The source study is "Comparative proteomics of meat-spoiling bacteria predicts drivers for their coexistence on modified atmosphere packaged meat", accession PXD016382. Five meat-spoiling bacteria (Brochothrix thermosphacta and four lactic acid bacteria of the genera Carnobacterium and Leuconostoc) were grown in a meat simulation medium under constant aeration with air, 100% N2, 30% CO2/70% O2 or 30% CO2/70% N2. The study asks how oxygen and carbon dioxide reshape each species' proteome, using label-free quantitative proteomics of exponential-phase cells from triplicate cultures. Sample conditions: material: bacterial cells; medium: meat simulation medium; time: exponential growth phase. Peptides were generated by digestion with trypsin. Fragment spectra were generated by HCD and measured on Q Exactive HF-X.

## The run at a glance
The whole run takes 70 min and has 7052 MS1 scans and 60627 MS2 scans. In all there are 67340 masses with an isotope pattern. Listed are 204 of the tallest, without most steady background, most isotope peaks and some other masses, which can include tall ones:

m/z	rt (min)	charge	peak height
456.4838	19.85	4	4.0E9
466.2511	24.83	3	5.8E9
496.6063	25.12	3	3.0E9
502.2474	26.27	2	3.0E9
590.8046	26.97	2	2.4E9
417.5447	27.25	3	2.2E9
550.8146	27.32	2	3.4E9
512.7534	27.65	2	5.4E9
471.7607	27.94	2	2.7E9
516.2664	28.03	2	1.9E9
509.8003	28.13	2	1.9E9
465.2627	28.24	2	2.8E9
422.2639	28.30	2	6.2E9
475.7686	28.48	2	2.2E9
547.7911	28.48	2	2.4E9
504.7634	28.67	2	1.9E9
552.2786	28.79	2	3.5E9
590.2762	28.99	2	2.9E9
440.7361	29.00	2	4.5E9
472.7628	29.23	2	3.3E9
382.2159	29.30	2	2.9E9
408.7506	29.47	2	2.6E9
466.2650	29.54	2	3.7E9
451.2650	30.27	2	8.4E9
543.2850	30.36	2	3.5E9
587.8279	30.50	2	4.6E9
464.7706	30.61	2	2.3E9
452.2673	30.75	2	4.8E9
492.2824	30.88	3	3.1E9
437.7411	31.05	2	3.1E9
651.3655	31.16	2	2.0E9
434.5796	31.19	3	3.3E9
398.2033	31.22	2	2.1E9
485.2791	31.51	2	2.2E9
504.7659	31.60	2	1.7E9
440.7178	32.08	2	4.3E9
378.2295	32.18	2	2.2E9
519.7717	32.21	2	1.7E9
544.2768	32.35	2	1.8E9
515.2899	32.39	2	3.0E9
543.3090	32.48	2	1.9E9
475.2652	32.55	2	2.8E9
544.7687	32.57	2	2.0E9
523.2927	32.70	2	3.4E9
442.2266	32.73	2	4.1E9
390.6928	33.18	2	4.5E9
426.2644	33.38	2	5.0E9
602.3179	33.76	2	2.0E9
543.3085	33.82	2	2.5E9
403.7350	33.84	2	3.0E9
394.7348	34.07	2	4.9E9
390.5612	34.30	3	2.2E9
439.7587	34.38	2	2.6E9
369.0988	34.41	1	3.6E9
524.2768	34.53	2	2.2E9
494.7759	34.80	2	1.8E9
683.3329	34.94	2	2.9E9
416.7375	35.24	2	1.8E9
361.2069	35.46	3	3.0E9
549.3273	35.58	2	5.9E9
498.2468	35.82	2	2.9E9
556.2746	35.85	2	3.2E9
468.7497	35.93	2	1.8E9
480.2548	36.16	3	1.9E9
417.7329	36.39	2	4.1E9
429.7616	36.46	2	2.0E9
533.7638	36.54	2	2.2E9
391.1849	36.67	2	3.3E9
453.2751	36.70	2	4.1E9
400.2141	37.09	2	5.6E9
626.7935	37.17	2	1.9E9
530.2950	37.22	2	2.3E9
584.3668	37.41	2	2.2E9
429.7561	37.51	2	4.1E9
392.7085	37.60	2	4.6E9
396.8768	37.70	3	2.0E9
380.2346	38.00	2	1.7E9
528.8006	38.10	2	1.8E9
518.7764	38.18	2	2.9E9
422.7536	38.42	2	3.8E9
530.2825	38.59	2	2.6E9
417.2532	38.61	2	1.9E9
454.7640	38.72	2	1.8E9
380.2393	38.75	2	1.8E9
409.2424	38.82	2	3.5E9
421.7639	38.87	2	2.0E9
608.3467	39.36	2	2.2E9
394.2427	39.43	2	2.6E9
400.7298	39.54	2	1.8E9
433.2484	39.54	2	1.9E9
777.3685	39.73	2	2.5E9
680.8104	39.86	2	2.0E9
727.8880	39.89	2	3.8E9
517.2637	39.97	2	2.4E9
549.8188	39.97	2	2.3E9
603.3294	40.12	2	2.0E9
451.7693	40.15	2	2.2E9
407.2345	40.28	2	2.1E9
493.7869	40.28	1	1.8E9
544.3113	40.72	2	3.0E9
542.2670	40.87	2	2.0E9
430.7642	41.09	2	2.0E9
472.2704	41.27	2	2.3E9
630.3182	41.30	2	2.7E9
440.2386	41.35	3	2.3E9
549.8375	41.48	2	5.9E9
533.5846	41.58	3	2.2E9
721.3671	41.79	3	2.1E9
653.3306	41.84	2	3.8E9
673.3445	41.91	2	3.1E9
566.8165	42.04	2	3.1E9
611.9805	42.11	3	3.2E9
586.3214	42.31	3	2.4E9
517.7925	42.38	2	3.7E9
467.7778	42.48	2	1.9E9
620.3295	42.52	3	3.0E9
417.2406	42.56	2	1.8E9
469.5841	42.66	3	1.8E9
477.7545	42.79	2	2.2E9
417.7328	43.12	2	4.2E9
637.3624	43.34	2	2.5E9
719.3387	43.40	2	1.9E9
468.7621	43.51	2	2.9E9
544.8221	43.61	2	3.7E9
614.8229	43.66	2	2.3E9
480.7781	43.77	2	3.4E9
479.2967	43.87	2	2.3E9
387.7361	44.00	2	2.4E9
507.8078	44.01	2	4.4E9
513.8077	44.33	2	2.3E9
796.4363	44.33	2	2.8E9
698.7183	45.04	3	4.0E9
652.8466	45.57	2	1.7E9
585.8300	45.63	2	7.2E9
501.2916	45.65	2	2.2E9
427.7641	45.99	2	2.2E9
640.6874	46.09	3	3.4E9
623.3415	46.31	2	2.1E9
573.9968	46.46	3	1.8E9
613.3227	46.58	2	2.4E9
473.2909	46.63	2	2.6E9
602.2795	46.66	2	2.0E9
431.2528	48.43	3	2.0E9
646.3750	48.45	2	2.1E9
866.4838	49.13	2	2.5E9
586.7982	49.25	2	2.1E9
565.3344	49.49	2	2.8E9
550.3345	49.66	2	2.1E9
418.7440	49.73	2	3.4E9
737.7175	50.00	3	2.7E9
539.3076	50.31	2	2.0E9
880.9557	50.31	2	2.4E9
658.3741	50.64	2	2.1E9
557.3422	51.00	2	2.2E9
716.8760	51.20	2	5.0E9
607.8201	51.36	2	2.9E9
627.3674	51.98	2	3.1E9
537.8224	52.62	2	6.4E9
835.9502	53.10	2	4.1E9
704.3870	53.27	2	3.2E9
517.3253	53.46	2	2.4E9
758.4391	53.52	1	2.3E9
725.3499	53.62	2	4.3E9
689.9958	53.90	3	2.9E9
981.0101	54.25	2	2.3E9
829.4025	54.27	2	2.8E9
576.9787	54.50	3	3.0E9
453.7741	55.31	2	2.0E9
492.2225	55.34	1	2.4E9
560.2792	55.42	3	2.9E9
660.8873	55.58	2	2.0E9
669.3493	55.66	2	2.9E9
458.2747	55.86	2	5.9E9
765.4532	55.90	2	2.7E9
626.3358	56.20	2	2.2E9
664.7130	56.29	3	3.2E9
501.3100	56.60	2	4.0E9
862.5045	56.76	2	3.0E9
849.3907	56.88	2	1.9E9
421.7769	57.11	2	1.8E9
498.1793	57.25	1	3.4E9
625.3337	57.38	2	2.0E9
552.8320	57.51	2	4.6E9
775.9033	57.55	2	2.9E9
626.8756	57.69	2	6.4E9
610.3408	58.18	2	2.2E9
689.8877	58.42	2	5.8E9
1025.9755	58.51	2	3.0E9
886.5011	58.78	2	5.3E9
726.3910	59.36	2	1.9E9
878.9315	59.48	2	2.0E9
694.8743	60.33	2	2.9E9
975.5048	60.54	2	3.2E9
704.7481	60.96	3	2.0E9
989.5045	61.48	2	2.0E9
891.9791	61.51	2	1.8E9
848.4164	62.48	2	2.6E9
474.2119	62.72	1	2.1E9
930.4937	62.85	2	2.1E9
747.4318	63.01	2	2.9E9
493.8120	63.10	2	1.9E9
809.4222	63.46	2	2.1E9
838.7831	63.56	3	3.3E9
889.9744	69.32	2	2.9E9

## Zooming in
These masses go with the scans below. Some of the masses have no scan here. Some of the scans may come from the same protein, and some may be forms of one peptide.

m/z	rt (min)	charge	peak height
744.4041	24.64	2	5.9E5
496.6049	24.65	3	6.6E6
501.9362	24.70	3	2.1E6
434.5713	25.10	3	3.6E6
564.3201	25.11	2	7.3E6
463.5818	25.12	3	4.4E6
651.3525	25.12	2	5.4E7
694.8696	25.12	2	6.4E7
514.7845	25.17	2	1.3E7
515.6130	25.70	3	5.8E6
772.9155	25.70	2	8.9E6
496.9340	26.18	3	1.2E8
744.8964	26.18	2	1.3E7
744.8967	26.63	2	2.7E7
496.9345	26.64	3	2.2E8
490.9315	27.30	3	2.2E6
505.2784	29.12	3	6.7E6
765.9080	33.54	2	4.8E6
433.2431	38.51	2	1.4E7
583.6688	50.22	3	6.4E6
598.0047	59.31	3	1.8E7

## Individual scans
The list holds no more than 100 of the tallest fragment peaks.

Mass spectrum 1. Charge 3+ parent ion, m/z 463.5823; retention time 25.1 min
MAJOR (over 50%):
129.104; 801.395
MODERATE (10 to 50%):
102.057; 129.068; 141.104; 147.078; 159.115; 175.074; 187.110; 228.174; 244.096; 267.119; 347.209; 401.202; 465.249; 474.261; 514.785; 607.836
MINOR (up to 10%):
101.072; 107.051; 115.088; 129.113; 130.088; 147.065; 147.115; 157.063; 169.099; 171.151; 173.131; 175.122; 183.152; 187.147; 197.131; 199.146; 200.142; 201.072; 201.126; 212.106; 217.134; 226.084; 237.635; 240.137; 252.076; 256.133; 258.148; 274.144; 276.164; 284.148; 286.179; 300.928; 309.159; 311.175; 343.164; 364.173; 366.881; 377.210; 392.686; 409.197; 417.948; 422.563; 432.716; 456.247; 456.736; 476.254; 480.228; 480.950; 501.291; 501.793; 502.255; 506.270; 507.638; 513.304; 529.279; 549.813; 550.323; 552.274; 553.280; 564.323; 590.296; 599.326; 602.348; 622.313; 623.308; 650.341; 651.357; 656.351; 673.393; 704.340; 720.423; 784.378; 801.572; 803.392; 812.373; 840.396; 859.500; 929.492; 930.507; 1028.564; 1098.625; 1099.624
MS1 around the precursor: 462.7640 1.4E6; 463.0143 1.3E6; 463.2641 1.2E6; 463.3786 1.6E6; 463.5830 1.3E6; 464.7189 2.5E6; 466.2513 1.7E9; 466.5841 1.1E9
Potential peptides: {"SSSVVKPNNEATR": "99%"}
Protein: Large ribosomal subunit protein uL30 (rpmD, A0AB35G0S4)
Ions assigned: 102.057 = E immonium, 147.078 = a(2), 157.063 = b(2)-H2O, 159.115 = internal SV-CO, 169.099 = internal SV-H2O, 171.151 = internal VV-CO, 175.074 = b(2), 175.122 = y(1), 187.110 = internal SV, 199.146 = internal VV, 212.106 = internal PN, 228.174 = internal VK, 244.096 = b(3)-H2O, 256.133 = internal SSV-H2O, 274.144 = internal SSV, 286.179 = internal SVV, 343.164 = b(4)-H2O, 347.209 = y(3), 392.686 = y(7)-NH3(2+), 401.202 = y(7)(2+), 456.247 = y(8)-H2O(2+), 456.736 = y(8)-NH3(2+), 465.249 = y(8)(2+), 476.254 = y(4), 506.270 = y(9)-NH3(2+), 514.785 = y(9)(2+), 564.323 = y(10)(2+), 590.296 = y(5), 599.326 = y(11)-NH3(2+), 607.836 = y(11)(2+), 651.357 = y(12)(2+), 704.340 = y(6), 801.395 = y(7), 929.492 = y(8), 1028.564 = y(9)

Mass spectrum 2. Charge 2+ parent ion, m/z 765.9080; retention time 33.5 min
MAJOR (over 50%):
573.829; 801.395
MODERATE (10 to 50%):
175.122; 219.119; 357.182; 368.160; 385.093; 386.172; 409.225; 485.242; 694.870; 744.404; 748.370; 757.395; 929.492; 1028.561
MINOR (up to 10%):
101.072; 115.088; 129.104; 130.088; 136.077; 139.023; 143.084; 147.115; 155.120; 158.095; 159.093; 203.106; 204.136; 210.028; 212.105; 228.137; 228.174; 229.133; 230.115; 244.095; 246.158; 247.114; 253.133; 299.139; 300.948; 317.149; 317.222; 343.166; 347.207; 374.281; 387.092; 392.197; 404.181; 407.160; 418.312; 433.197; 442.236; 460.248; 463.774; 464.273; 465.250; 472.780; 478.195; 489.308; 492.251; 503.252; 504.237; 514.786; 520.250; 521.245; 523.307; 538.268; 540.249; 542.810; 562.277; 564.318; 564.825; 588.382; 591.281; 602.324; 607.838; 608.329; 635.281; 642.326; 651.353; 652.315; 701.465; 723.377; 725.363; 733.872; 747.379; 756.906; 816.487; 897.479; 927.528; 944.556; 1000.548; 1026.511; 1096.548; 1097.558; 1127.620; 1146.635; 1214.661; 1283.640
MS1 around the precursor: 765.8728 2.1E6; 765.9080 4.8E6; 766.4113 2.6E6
Relative to scan 1, this peptide measures about 142.08 Da heavier. Shared peaks include that scan's y(7), y(8), y(8)(2+), y(9), y(9)(2+), y(10)(2+), y(11)(2+) and y(12)(2+). Moved by the same mass: scan 1's b(2) to 317.149 (b(3) here).
Potential peptides: {"[+43.0058]-VSSSVVKPNNEATR": "85%"}
Protein: Large ribosomal subunit protein uL30 (rpmD, A0AB35G0S4)
Ions assigned: 115.088 = a(1), 143.084 = b(1), 158.095 = y(1)-NH3, 175.122 = y(1), 212.105 = b(2)-H2O, 230.115 = b(2), 299.139 = b(3)-H2O, 317.149 = b(3), 347.207 = y(3), 386.172 = b(4)-H2O, 392.197 = y(7)-H2O(2+), 404.181 = b(4), 465.250 = y(8)(2+), 485.242 = b(5)-H2O, 503.252 = b(5), 514.786 = y(9)(2+), 564.318 = y(10)(2+), 602.324 = b(6), 607.838 = y(11)(2+), 651.353 = y(12)(2+), 694.870 = y(13)(2+), 756.906 = precursor-H2O(2+), 757.395 = precursor-NH3(2+), 801.395 = y(7), 929.492 = y(8), 1028.561 = y(9), 1127.620 = y(10), 1214.661 = y(11)

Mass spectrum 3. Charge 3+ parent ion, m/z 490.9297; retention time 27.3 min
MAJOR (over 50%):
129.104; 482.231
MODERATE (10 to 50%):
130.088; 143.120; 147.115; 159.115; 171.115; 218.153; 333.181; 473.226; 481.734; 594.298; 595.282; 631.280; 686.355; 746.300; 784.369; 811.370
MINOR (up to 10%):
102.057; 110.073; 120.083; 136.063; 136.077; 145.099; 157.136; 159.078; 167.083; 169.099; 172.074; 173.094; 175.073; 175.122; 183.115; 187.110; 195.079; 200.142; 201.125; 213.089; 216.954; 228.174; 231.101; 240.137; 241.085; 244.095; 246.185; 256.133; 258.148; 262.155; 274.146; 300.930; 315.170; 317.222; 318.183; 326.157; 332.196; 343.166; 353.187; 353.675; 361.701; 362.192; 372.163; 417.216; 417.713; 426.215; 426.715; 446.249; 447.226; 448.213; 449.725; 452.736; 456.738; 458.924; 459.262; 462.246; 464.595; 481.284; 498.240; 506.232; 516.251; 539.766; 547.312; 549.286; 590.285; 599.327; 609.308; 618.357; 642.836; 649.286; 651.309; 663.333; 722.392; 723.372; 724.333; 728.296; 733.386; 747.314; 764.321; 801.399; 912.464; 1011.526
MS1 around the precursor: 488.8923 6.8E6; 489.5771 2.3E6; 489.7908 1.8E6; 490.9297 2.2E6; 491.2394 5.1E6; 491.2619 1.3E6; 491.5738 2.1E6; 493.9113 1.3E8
Potential peptides: {"VSSSVVKPN[-17.0265]NEATR": "20%", "VSSSVVKPNN[-17.0265]EATR": "20%"}
Protein: Large ribosomal subunit protein uL30 (rpmD, A0AB35G0S4), if the peptide is right
Ions assigned under the best match: 102.057 = E immonium, 159.115 = a(2), 169.099 = b(2)-H2O, 175.122 = y(1), 187.110 = b(2), 256.133 = b(3)-H2O, 274.146 = b(3), 343.166 = b(4)-H2O, 456.738 = y(8)(2+), 599.327 = y(11)(2+), 642.836 = y(12)(2+), 686.355 = y(13)(2+), 784.369 = y(7), 912.464 = y(8), 1011.526 = y(9)

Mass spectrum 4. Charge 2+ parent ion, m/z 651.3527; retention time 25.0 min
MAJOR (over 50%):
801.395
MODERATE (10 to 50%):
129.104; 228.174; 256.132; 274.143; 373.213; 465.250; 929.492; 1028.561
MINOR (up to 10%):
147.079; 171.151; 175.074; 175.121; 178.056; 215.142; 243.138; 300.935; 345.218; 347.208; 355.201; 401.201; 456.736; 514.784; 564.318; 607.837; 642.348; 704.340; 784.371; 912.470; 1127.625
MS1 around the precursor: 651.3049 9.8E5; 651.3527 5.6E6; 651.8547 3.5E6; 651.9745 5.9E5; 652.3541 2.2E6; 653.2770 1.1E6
Against scan 1, this peptide measures about 87.03 Da lighter. The two peak together, so the shorter may have broken off the longer in the ion source. Recurring here: that scan's y(7), y(7)(2+), y(8), y(8)(2+), y(9), y(9)(2+), y(10)(2+) and y(11)(2+).
Potential peptides: {"SSVVKPNNEATR": "99%"}
Protein: Large ribosomal subunit protein uL30 (rpmD, A0AB35G0S4)
Ions assigned: 147.079 = a(2), 175.074 = b(2), 175.121 = y(1), 228.174 = internal VK, 256.132 = b(3)-H2O, 274.143 = b(3), 345.218 = a(4), 347.208 = y(3), 355.201 = b(4)-H2O, 373.213 = b(4), 401.201 = y(7)(2+), 456.736 = y(8)-NH3(2+), 465.250 = y(8)(2+), 514.784 = y(9)(2+), 564.318 = y(10)(2+), 607.837 = y(11)(2+), 642.348 = precursor-H2O(2+), 704.340 = y(6), 784.371 = y(7)-NH3, 801.395 = y(7), 912.470 = y(8)-NH3, 929.492 = y(8), 1028.561 = y(9), 1127.625 = y(10)

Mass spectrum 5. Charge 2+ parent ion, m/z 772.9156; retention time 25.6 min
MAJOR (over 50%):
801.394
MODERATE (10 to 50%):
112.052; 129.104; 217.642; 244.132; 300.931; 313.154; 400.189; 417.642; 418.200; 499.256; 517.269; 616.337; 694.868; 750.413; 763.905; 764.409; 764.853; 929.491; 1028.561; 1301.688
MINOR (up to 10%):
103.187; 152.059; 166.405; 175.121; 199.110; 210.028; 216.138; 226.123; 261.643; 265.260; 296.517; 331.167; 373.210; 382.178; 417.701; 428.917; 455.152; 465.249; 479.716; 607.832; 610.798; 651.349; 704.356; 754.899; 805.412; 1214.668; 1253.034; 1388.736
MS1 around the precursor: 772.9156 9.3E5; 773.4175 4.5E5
Against scan 2, this peptide measures about 14.02 Da heavier. Shared peaks include scan 2's y(7), y(8), y(8)(2+), y(9), y(11), y(11)(2+), y(12)(2+) and y(13)(2+). Shifted by that mass: that scan's b(2) to 244.132, b(3) to 331.167, b(4) to 418.200, b(5) to 517.269, b(6) to 616.337.
Potential peptides: {"[+57.0215]-VSSSVVKPNNEATR": "90%"}
Protein: Large ribosomal subunit protein uL30 (rpmD, A0AB35G0S4)
Ions assigned: 129.104 = a(1), 175.121 = y(1), 216.138 = a(2), 226.123 = b(2)-H2O, 244.132 = b(2), 313.154 = b(3)-H2O, 331.167 = b(3), 373.210 = internal SSVV, 400.189 = b(4)-H2O, 418.200 = b(4), 465.249 = y(8)(2+), 499.256 = b(5)-H2O, 517.269 = b(5), 607.832 = y(11)(2+), 616.337 = b(6), 651.349 = y(12)(2+), 694.868 = y(13)(2+), 763.905 = precursor-H2O(2+), 764.409 = precursor-NH3(2+), 801.394 = y(7), 929.491 = y(8), 1028.561 = y(9), 1214.668 = y(11), 1301.688 = y(12), 1388.736 = y(13)

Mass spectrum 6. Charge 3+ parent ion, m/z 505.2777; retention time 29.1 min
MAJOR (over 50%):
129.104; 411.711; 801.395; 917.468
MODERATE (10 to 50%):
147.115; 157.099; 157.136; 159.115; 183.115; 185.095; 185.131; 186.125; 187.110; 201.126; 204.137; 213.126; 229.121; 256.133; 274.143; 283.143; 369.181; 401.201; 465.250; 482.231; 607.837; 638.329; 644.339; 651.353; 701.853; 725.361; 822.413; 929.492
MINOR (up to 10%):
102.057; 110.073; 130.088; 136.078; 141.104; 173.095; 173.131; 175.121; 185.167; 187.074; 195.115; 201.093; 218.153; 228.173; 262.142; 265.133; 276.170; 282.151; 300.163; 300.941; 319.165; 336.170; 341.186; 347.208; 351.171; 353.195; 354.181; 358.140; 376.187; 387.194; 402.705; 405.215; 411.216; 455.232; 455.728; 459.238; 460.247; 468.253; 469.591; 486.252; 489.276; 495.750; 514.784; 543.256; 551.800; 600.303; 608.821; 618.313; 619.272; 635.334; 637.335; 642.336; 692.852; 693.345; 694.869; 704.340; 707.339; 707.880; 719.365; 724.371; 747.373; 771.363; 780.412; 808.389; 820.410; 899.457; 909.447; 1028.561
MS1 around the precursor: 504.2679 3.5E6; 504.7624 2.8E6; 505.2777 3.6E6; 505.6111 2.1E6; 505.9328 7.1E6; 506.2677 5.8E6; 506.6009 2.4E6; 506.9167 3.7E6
Against scan 2, the neutral mass is about 16.99 Da lighter. Shared peaks include scan 2's y(7), y(8), y(8)(2+), y(9), y(9)(2+), y(11)(2+), y(12)(2+) and y(13)(2+). Moved by the same mass: scan 2's b(2) to 213.126, b(3) to 300.163, b(4) to 387.194.
Potential peptides: {"[+26.0157]-VSSSVVKPNNEATR": "70%"}
Protein: Large ribosomal subunit protein uL30 (rpmD, A0AB35G0S4), if the peptide is right
Ions assigned: 102.057 = E immonium, 175.121 = y(1), 185.131 = a(2), 195.115 = b(2)-H2O, 213.126 = b(2), 256.133 = internal SSV-H2O, 274.143 = internal SSV, 276.170 = y(2), 282.151 = b(3)-H2O, 300.163 = b(3), 347.208 = y(3), 358.140 = internal NNE, 369.181 = b(4)-H2O, 387.194 = b(4), 401.201 = y(7)(2+), 465.250 = y(8)(2+), 468.253 = b(5)-H2O, 514.784 = y(9)(2+), 607.837 = y(11)(2+), 651.353 = y(12)(2+), 694.869 = y(13)(2+), 704.340 = y(6), 801.395 = y(7), 929.492 = y(8), 1028.561 = y(9)

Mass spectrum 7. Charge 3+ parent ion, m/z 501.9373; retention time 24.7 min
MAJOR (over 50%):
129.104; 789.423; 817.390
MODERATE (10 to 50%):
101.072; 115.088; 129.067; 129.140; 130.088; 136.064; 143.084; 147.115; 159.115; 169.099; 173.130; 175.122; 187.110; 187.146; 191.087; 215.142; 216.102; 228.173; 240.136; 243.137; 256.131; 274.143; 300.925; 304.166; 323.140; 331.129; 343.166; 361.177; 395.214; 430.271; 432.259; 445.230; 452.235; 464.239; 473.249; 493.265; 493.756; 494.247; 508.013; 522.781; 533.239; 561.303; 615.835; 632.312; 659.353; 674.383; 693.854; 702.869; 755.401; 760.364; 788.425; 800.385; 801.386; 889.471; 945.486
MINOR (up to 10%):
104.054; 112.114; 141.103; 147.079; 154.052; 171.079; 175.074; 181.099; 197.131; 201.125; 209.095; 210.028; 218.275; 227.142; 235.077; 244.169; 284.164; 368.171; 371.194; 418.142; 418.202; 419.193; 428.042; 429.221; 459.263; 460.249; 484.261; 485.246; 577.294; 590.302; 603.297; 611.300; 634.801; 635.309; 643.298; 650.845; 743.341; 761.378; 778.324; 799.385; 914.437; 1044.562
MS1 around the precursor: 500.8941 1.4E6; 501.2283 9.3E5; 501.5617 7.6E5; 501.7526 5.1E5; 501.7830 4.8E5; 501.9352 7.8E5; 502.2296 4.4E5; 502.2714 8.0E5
Against scan 1, this peptide measures about 115.07 Da heavier. Shared peaks include that scan's y(1) and y(5). Shifted by that mass, divided by the ion's charge: scan 1's y(8) to 1044.562 (y(9) here), y(8)(2+) to 522.781 (y(9)(2+) here).
Potential peptides: {"VSSSVVKP[+15.9949]NNEATR": "70%"}
Protein: Large ribosomal subunit protein uL30 (rpmD, A0AB35G0S4), if the peptide is right
Ions assigned: 159.115 = a(2), 169.099 = b(2)-H2O, 175.122 = y(1), 187.110 = b(2), 256.131 = b(3)-H2O, 274.143 = b(3), 343.166 = b(4)-H2O, 361.177 = b(4), 460.249 = b(5), 464.239 = y(8)-H2O(2+), 473.249 = y(8)(2+), 522.781 = y(9)(2+), 590.302 = y(5), 615.835 = y(11)(2+), 650.845 = y(12)-NH3(2+), 659.353 = y(12)(2+), 693.854 = y(13)-H2O(2+), 702.869 = y(13)(2+), 799.385 = y(7)-H2O, 817.390 = y(7), 945.486 = y(8), 1044.562 = y(9)

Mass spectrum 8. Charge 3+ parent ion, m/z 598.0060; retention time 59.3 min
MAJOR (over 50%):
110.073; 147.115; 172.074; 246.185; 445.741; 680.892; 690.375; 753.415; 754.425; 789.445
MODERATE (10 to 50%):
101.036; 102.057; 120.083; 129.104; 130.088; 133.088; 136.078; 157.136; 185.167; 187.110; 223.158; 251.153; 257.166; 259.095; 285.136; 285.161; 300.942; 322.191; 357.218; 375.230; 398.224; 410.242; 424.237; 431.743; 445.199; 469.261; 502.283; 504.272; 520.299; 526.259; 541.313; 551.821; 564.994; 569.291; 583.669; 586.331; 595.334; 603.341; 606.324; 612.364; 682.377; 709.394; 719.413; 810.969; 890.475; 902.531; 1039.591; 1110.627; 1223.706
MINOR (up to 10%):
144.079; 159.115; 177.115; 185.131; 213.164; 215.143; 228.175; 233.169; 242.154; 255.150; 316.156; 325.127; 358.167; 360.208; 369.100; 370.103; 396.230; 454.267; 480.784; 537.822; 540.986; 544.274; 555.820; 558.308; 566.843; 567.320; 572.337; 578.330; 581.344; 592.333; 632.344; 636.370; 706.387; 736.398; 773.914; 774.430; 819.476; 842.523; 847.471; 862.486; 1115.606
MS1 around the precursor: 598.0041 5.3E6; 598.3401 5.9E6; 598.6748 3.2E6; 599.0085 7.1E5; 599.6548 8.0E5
Potential peptides: {"[+43.0058]-GAIFHIAHLVSVEEVK": "85%"}
Protein: Large ribosomal subunit protein uL30 (rpmD, A0AB35G0S4)
Ions assigned: 101.036 = b(1), 102.057 = E immonium, 110.073 = H immonium, 120.083 = F immonium, 129.104 = y(1)-H2O, 130.088 = y(1)-NH3, 144.079 = a(2), 147.115 = y(1), 157.136 = internal AI-CO, 159.115 = internal VS-CO, 172.074 = b(2), 185.131 = internal AI, 185.167 = internal LV-CO, 187.110 = internal VS, 213.164 = internal LV, 223.158 = internal HI-CO, 228.175 = y(2)-H2O, 246.185 = y(2), 251.153 = internal HI, 257.166 = a(3), 259.095 = internal EE, 285.136 = internal FH, 285.161 = b(3), 316.156 = internal SVE, 322.191 = internal HIA, 357.218 = y(3)-H2O, 358.167 = internal VEE, 375.230 = y(3), 398.224 = internal IFH, 445.199 = internal SVEE, 445.741 = b(8)(2+), 469.261 = internal AIFH, 502.283 = b(9)(2+), 504.272 = y(4), 520.299 = y(9)(2+), 540.986 = y(14)(3+), 551.821 = b(10)(2+), 555.820 = y(10)(2+), 569.291 = b(5), 586.331 = b(11)-H2O(2+), 592.333 = precursor-NH3(3+), 595.334 = b(11)(2+), 603.341 = y(5), 612.364 = y(11)(2+), 680.892 = y(12)(2+), 682.377 = b(6), 690.375 = y(6), 709.394 = b(13)(2+), 753.415 = b(7), 754.425 = y(13)(2+), 773.914 = b(14)(2+), 789.445 = y(7), 810.969 = y(14)(2+), 890.475 = b(8), 902.531 = y(8), 1039.591 = y(9), 1110.627 = y(10), 1223.706 = y(11)

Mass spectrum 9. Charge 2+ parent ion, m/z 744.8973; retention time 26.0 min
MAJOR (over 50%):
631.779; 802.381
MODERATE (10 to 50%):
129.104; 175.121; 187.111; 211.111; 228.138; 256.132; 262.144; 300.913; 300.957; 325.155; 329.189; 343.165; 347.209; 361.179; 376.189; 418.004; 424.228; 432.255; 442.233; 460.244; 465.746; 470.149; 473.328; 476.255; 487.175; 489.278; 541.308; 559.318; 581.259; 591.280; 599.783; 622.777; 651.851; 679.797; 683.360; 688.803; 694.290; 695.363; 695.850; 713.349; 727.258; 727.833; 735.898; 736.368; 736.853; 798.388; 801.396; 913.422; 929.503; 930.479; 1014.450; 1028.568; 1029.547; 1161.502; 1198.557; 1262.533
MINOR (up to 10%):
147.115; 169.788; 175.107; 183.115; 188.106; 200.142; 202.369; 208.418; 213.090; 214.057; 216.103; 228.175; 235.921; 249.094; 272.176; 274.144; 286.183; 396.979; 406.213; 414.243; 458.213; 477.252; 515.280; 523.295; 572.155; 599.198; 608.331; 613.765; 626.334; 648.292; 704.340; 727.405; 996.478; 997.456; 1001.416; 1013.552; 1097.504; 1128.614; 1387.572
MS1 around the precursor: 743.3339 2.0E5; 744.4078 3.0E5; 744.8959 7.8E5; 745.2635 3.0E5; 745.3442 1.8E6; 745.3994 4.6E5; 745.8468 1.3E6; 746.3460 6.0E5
Against scan 1, this peptide measures about 100.05 Da heavier. The peaks in common include that scan's y(1), y(3) and y(4). Moved by the same mass, divided by the ion's charge: scan 1's y(8) to 1029.547 (y(9) here), y(8)(2+) to 515.280 (y(9)(2+) here), y(9) to 1128.614 (y(10) here).
Potential peptides: {"VSSSVVKPNN[+0.9840]EATR": "98%"}
Protein: Large ribosomal subunit protein uL30 (rpmD, A0AB35G0S4)
Ions assigned: 175.121 = y(1), 187.111 = b(2), 256.132 = b(3)-H2O, 274.144 = b(3), 286.183 = internal SVV, 343.165 = b(4)-H2O, 347.209 = y(3), 361.179 = b(4), 432.255 = a(5), 442.233 = b(5)-H2O, 460.244 = b(5), 465.746 = y(8)(2+), 476.255 = y(4), 515.280 = y(9)(2+), 541.308 = b(6)-H2O, 559.318 = b(6), 591.280 = y(5), 608.331 = y(11)(2+), 651.851 = y(12)(2+), 695.363 = y(13)(2+), 735.898 = precursor-H2O(2+), 802.381 = y(7), 930.479 = y(8), 1013.552 = b(10), 1029.547 = y(9), 1128.614 = y(10)

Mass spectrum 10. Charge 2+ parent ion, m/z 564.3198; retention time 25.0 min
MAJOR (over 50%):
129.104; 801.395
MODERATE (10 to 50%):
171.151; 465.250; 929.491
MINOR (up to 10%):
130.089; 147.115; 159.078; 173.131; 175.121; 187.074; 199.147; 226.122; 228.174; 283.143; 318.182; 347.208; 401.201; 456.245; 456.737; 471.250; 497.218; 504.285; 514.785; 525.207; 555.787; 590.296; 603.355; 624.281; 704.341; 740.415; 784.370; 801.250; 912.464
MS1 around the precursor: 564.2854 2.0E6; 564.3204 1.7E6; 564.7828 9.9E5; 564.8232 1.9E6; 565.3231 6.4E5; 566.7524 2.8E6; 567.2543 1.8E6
Against scan 4, this peptide measures about 174.07 Da lighter. The two peak together, so the shorter may have broken off the longer in the ion source. Shared peaks include scan 4's y(1), y(3), y(6), y(7), y(7)(2+), y(8), y(8)(2+) and y(9)(2+). Shifted by that mass: that scan's b(4) to 199.147 (b(2) here).
Potential peptides: {"VVKPNNEATR": "99%"}
Protein: Large ribosomal subunit protein uL30 (rpmD, A0AB35G0S4)
Ions assigned: 171.151 = a(2), 175.121 = y(1), 199.147 = b(2), 228.174 = internal VK, 318.182 = b(6)-NH3(2+), 347.208 = y(3), 401.201 = y(7)(2+), 456.245 = y(8)-H2O(2+), 456.737 = y(8)-NH3(2+), 465.250 = y(8)(2+), 514.785 = y(9)(2+), 590.296 = y(5), 704.341 = y(6), 784.370 = y(7)-NH3, 801.395 = y(7), 912.464 = y(8)-NH3, 929.491 = y(8)

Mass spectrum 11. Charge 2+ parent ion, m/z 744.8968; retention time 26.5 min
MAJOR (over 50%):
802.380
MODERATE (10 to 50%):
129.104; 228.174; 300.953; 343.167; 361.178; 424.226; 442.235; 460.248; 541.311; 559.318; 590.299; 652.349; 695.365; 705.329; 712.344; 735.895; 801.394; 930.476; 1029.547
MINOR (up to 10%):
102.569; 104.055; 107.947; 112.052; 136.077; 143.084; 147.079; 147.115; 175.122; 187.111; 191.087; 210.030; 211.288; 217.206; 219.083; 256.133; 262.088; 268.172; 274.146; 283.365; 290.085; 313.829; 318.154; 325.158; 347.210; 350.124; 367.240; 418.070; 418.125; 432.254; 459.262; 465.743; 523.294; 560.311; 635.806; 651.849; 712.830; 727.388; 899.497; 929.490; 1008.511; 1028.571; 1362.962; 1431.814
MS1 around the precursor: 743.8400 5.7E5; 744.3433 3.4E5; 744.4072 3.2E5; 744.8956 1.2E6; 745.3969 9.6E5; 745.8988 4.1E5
Same precursor as scan 9 and at about the same time. A modification may sit on another residue here, which would move the fragments between the two sites. The peaks in common include scan 9's y(1), y(3), y(7), y(8), y(8)(2+), y(9), y(12)(2+) and y(13)(2+).
Potential peptides: {"VSSSVVKPN[+0.9840]NEATR": "99%"}
Protein: Large ribosomal subunit protein uL30 (rpmD, A0AB35G0S4)
Ions assigned: 175.122 = y(1), 187.111 = b(2), 228.174 = internal VK, 256.133 = b(3)-H2O, 274.146 = b(3), 343.167 = b(4)-H2O, 347.210 = y(3), 361.178 = b(4), 432.254 = a(5), 442.235 = b(5)-H2O, 460.248 = b(5), 465.743 = y(8)(2+), 541.311 = b(6)-H2O, 559.318 = b(6), 590.299 = y(5), 651.849 = y(12)(2+), 652.349 = y(12)(2+) 13C, 695.365 = y(13)(2+), 705.329 = y(6), 735.895 = precursor-H2O(2+), 802.380 = y(7), 899.497 = b(9), 930.476 = y(8), 1029.547 = y(9)

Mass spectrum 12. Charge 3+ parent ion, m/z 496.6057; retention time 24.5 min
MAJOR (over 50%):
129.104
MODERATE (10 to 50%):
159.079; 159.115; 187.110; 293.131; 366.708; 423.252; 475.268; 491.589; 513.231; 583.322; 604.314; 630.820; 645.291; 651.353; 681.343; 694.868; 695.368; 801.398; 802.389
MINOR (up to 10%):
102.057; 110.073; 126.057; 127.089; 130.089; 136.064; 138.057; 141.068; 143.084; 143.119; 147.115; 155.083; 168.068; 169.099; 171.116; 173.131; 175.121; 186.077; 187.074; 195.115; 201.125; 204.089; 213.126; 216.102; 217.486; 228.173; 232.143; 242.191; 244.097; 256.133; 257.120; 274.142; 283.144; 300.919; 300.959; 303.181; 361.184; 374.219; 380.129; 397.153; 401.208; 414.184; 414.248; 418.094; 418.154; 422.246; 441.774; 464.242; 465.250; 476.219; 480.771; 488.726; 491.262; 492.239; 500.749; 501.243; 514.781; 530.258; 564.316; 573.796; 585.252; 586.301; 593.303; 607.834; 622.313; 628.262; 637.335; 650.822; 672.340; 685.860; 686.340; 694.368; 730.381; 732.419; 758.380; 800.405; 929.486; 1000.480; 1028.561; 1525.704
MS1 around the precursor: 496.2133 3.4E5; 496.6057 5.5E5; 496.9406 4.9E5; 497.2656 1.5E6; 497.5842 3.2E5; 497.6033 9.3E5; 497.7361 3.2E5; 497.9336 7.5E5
Against scan 11, the neutral mass is about 0.98 Da lighter. Recurring here: that scan's b(2), b(3) and y(1). Moved by the same mass, divided by the ion's charge: that scan's y(7) to 801.398, y(8) to 929.486, y(8)(2+) to 465.250, y(9) to 1028.561, y(12)(2+) to 651.353.
Potential peptides: {"VSSSVVKPNNEATR": "99%"}
Protein: Large ribosomal subunit protein uL30 (rpmD, A0AB35G0S4)
Ions assigned: 102.057 = E immonium, 159.115 = a(2), 169.099 = b(2)-H2O, 175.121 = y(1), 187.110 = b(2), 256.133 = b(3)-H2O, 274.142 = b(3), 401.208 = y(7)(2+), 465.250 = y(8)(2+), 514.781 = y(9)(2+), 564.316 = y(10)(2+), 607.834 = y(11)(2+), 651.353 = y(12)(2+), 685.860 = y(13)-H2O(2+), 686.340 = y(6)-H2O, 694.868 = y(13)(2+), 695.368 = y(13)(2+) 13C, 801.398 = y(7), 929.486 = y(8), 1028.561 = y(9)
Looks chimeric with: KTNADDIKETAAGR, charge 3, m/z 497.27; its peaks: 232.143 = y(2), 303.181 = y(3), 374.219 = y(4), 475.268 = y(5), 604.314 = y(6), 645.291 = b(6), 758.380 = b(7)

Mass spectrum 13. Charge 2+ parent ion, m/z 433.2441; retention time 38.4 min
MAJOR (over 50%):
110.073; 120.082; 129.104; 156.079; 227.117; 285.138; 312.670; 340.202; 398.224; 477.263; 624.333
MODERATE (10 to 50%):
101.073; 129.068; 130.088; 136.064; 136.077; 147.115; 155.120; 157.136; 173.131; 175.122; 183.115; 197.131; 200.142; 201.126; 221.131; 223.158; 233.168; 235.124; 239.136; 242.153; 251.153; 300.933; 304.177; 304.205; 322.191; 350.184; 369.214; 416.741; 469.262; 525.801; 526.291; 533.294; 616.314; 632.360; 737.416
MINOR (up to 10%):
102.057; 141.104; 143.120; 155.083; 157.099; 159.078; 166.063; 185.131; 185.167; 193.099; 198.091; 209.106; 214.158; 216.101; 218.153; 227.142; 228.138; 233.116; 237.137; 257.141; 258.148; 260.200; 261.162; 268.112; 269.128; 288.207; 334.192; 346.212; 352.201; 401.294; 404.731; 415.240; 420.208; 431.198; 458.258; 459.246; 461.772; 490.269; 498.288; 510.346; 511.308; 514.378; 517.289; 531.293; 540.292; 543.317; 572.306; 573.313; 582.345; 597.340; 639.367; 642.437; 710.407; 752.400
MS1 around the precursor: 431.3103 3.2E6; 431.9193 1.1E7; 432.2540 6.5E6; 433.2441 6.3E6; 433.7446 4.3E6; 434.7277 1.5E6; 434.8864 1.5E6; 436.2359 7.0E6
Potential peptides: {"GAIFHIAH": "99%"}
Protein: Large ribosomal subunit protein uL30 (rpmD, A0AB35G0S4)
Ions assigned: 101.073 = a(2), 110.073 = H immonium, 120.082 = F immonium, 129.068 = b(2), 156.079 = y(1), 157.136 = internal AI-CO, 185.131 = internal AI, 209.106 = y(2)-H2O, 214.158 = a(3), 223.158 = internal HI-CO, 227.117 = y(2), 233.168 = internal IF-CO, 239.136 = y(4)(2+), 242.153 = b(3), 251.153 = internal HI, 257.141 = internal FH-CO, 261.162 = internal IF, 285.138 = internal FH, 312.670 = y(5)(2+), 322.191 = y(3)-H2O, 340.202 = y(3), 369.214 = y(6)(2+), 398.224 = internal IFH, 404.731 = y(7)(2+), 469.262 = internal AIFH, 477.263 = y(4), 511.308 = internal IFHI, 624.333 = y(5), 639.367 = b(6), 710.407 = b(7), 737.416 = y(6)

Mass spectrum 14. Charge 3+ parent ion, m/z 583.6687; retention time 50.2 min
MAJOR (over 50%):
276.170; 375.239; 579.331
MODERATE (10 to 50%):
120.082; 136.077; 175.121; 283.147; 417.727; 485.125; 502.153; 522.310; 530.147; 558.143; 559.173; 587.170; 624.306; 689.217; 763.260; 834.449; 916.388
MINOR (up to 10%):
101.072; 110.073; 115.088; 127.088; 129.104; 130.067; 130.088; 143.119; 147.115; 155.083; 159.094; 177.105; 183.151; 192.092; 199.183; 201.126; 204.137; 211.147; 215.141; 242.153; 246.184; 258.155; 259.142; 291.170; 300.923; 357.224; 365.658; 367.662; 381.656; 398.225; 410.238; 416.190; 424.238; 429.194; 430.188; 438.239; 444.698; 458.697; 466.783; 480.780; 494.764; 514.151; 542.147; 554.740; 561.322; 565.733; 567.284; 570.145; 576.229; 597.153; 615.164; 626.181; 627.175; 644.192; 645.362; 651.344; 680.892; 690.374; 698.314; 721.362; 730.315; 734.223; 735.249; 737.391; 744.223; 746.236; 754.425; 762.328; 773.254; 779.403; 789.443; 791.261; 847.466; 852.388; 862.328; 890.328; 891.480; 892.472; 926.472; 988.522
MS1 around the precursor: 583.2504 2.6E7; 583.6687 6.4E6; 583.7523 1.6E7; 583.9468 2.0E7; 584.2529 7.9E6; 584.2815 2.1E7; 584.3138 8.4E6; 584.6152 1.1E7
Compared with scan 8, the neutral mass is about 43.01 Da lighter. Shared peaks include scan 8's y(1), y(2), y(6), y(7), y(12)(2+) and y(13)(2+). Shifted by that mass, divided by the ion's charge: scan 8's b(3) to 242.153, b(8) to 847.466, b(8)(2+) to 424.238, b(9)(2+) to 480.780.
Potential peptides: {"GAIFHIAHLVSVEEVK": "90%"}
Protein: Large ribosomal subunit protein uL30 (rpmD, A0AB35G0S4)
Ions assigned: 101.072 = a(2), 110.073 = H immonium, 120.082 = F immonium, 129.104 = y(1)-H2O, 130.088 = y(1)-NH3, 147.115 = y(1), 242.153 = b(3), 246.184 = y(2), 424.238 = b(8)(2+), 480.780 = b(9)(2+), 680.892 = y(12)(2+), 690.374 = y(6), 754.425 = y(13)(2+), 789.443 = y(7), 847.466 = b(8)
Looks chimeric with: AGYHM[+15.9949]WPGPLGEFSGK, charge 3, m/z 583.95; its peaks: 204.137 = y(2), 291.170 = y(3), 429.194 = b(4), 438.239 = y(4), 567.284 = y(5), 576.229 = b(5), 624.306 = y(6), 737.391 = y(7), 834.449 = y(8), 916.388 = b(8), 988.522 = y(10)

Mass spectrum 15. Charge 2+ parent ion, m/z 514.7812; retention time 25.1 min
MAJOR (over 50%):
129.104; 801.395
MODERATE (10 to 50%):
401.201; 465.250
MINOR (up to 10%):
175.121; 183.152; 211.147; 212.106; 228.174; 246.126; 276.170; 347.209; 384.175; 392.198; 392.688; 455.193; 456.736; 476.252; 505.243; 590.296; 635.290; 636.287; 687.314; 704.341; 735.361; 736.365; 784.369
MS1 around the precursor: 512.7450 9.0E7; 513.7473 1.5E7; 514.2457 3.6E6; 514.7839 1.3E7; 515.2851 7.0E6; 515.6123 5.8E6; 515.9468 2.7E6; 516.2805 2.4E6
Against scan 10, this peptide measures about 99.08 Da lighter. Shared peaks include scan 10's y(1), y(3), y(5), y(6), y(7), y(7)(2+) and y(8)(2+).
Potential peptides: {"VKPNNEATR": "99%"}
Protein: Large ribosomal subunit protein uL30 (rpmD, A0AB35G0S4)
Ions assigned: 175.121 = y(1), 211.147 = b(2)-NH3, 212.106 = internal PN, 228.174 = b(2), 276.170 = y(2), 347.209 = y(3), 392.198 = y(7)-H2O(2+), 392.688 = y(7)-NH3(2+), 401.201 = y(7)(2+), 455.193 = internal PNNE, 456.736 = y(8)-NH3(2+), 465.250 = y(8)(2+), 476.252 = y(4), 590.296 = y(5), 687.314 = y(6)-NH3, 704.341 = y(6), 736.365 = b(7)-NH3, 784.369 = y(7)-NH3, 801.395 = y(7)

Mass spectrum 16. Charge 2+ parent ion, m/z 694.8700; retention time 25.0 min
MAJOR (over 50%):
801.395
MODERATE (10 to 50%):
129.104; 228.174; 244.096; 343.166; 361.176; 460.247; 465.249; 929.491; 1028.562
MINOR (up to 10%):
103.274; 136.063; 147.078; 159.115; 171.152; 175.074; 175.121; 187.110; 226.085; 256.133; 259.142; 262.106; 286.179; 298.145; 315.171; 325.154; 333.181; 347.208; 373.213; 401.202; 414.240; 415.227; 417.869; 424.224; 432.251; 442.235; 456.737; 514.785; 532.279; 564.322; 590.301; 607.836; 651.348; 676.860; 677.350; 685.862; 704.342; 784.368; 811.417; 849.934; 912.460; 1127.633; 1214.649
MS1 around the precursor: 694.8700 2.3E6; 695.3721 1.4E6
The same neutral mass as scan 1, in a different charge state and at about the same time. The peaks in common include that scan's y(7)(2+), y(8), y(8)(2+), y(9), y(9)(2+), y(10)(2+), y(11)(2+) and y(12)(2+).
Potential peptides: {"SSSVVKPNNEATR": "99%"}
Protein: Large ribosomal subunit protein uL30 (rpmD, A0AB35G0S4)
Ions assigned: 147.078 = a(2), 159.115 = internal SV-CO, 175.074 = b(2), 175.121 = y(1), 187.110 = internal SV, 228.174 = internal VK, 244.096 = b(3)-H2O, 259.142 = y(2)-NH3, 262.106 = b(3), 286.179 = internal SVV, 333.181 = a(4), 343.166 = b(4)-H2O, 347.208 = y(3), 361.176 = b(4), 373.213 = internal SSVV, 401.202 = y(7)(2+), 432.251 = a(5), 442.235 = b(5)-H2O, 456.737 = y(8)-NH3(2+), 460.247 = b(5), 465.249 = y(8)(2+), 514.785 = y(9)(2+), 564.322 = y(10)(2+), 590.301 = y(5), 607.836 = y(11)(2+), 651.348 = y(12)(2+), 685.862 = precursor-H2O(2+), 704.342 = y(6), 784.368 = y(7)-NH3, 801.395 = y(7), 912.460 = y(8)-NH3, 929.491 = y(8), 1028.562 = y(9), 1127.633 = y(10)

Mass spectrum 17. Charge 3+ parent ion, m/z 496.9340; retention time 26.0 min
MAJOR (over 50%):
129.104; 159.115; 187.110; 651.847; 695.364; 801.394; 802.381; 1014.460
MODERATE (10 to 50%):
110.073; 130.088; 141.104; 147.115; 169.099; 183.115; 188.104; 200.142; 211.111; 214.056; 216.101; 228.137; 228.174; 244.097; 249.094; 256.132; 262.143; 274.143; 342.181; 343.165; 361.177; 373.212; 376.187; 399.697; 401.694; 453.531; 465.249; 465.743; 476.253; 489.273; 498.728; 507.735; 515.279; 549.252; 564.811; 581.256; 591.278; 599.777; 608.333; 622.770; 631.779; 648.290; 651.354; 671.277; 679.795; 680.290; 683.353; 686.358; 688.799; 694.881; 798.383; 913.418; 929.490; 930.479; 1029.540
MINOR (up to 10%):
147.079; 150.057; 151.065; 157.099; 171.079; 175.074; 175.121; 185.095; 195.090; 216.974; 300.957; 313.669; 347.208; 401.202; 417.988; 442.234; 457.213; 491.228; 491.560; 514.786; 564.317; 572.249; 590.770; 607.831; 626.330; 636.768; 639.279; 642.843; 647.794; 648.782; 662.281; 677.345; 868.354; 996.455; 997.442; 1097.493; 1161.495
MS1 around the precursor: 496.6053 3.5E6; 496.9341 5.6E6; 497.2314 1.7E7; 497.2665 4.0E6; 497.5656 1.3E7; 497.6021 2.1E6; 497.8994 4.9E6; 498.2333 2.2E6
The same neutral mass as scan 9, in a different charge state and at about the same time. The peaks in common include that scan's y(7), y(8), y(8)(2+), y(9), y(9)(2+), y(11)(2+), y(12)(2+) and y(13)(2+).
Potential peptides: {"VSSSVVKPNN[+0.9840]EATR": "95%"}
Protein: Large ribosomal subunit protein uL30 (rpmD, A0AB35G0S4)
Ions assigned: 159.115 = a(2), 169.099 = b(2)-H2O, 175.121 = y(1), 187.110 = b(2), 256.132 = b(3)-H2O, 274.143 = b(3), 343.165 = b(4)-H2O, 347.208 = y(3), 361.177 = b(4), 373.212 = internal SSVV, 401.694 = y(7)(2+), 442.234 = b(5)-H2O, 465.743 = y(8)(2+), 476.253 = y(4), 515.279 = y(9)(2+), 564.811 = y(10)(2+), 591.278 = y(5), 608.333 = y(11)(2+), 642.843 = y(12)-H2O(2+), 651.847 = y(12)(2+), 686.358 = y(13)-H2O(2+), 695.364 = y(13)(2+), 802.381 = y(7), 930.479 = y(8), 1029.540 = y(9)

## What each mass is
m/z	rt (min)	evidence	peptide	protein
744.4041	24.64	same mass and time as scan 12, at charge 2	VSSSVVKPNNEATR	rpmD
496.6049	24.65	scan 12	VSSSVVKPNNEATR	rpmD
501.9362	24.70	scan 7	VSSSVVKP[+15.9949]NNEATR (uncertain)	rpmD, if the peptide is right
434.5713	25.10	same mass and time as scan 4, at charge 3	SSVVKPNNEATR	rpmD
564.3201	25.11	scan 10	VVKPNNEATR	rpmD
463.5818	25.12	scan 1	SSSVVKPNNEATR	rpmD
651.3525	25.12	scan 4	SSVVKPNNEATR	rpmD
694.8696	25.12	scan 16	SSSVVKPNNEATR	rpmD
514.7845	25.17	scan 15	VKPNNEATR	rpmD
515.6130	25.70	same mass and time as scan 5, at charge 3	[+57.0215]-VSSSVVKPNNEATR	rpmD
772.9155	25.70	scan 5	[+57.0215]-VSSSVVKPNNEATR	rpmD
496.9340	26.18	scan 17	VSSSVVKPNN[+0.9840]EATR	rpmD
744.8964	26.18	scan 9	VSSSVVKPNN[+0.9840]EATR	rpmD
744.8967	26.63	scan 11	VSSSVVKPN[+0.9840]NEATR	rpmD
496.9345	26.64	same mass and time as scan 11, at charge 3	VSSSVVKPN[+0.9840]NEATR	rpmD
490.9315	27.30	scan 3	VSSSVVKPN[-17.0265]NEATR (only a guess)	rpmD, if the peptide is right
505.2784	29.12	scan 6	[+26.0157]-VSSSVVKPNNEATR (uncertain)	rpmD, if the peptide is right
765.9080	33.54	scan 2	[+43.0058]-VSSSVVKPNNEATR	rpmD
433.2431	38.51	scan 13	GAIFHIAH	rpmD
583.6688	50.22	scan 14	GAIFHIAHLVSVEEVK	rpmD
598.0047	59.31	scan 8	[+43.0058]-GAIFHIAHLVSVEEVK	rpmD

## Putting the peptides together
- Scans 1, 2, 4, 5, 8, 9, 10, 11, 12, 13, 14, 15, 16 and 17: 7 peptides of Large ribosomal subunit protein uL30 (rpmD, A0AB35G0S4). These scans cover residues 31-60 of its 60 residues. Scans 3, 6 and 7 may belong here too.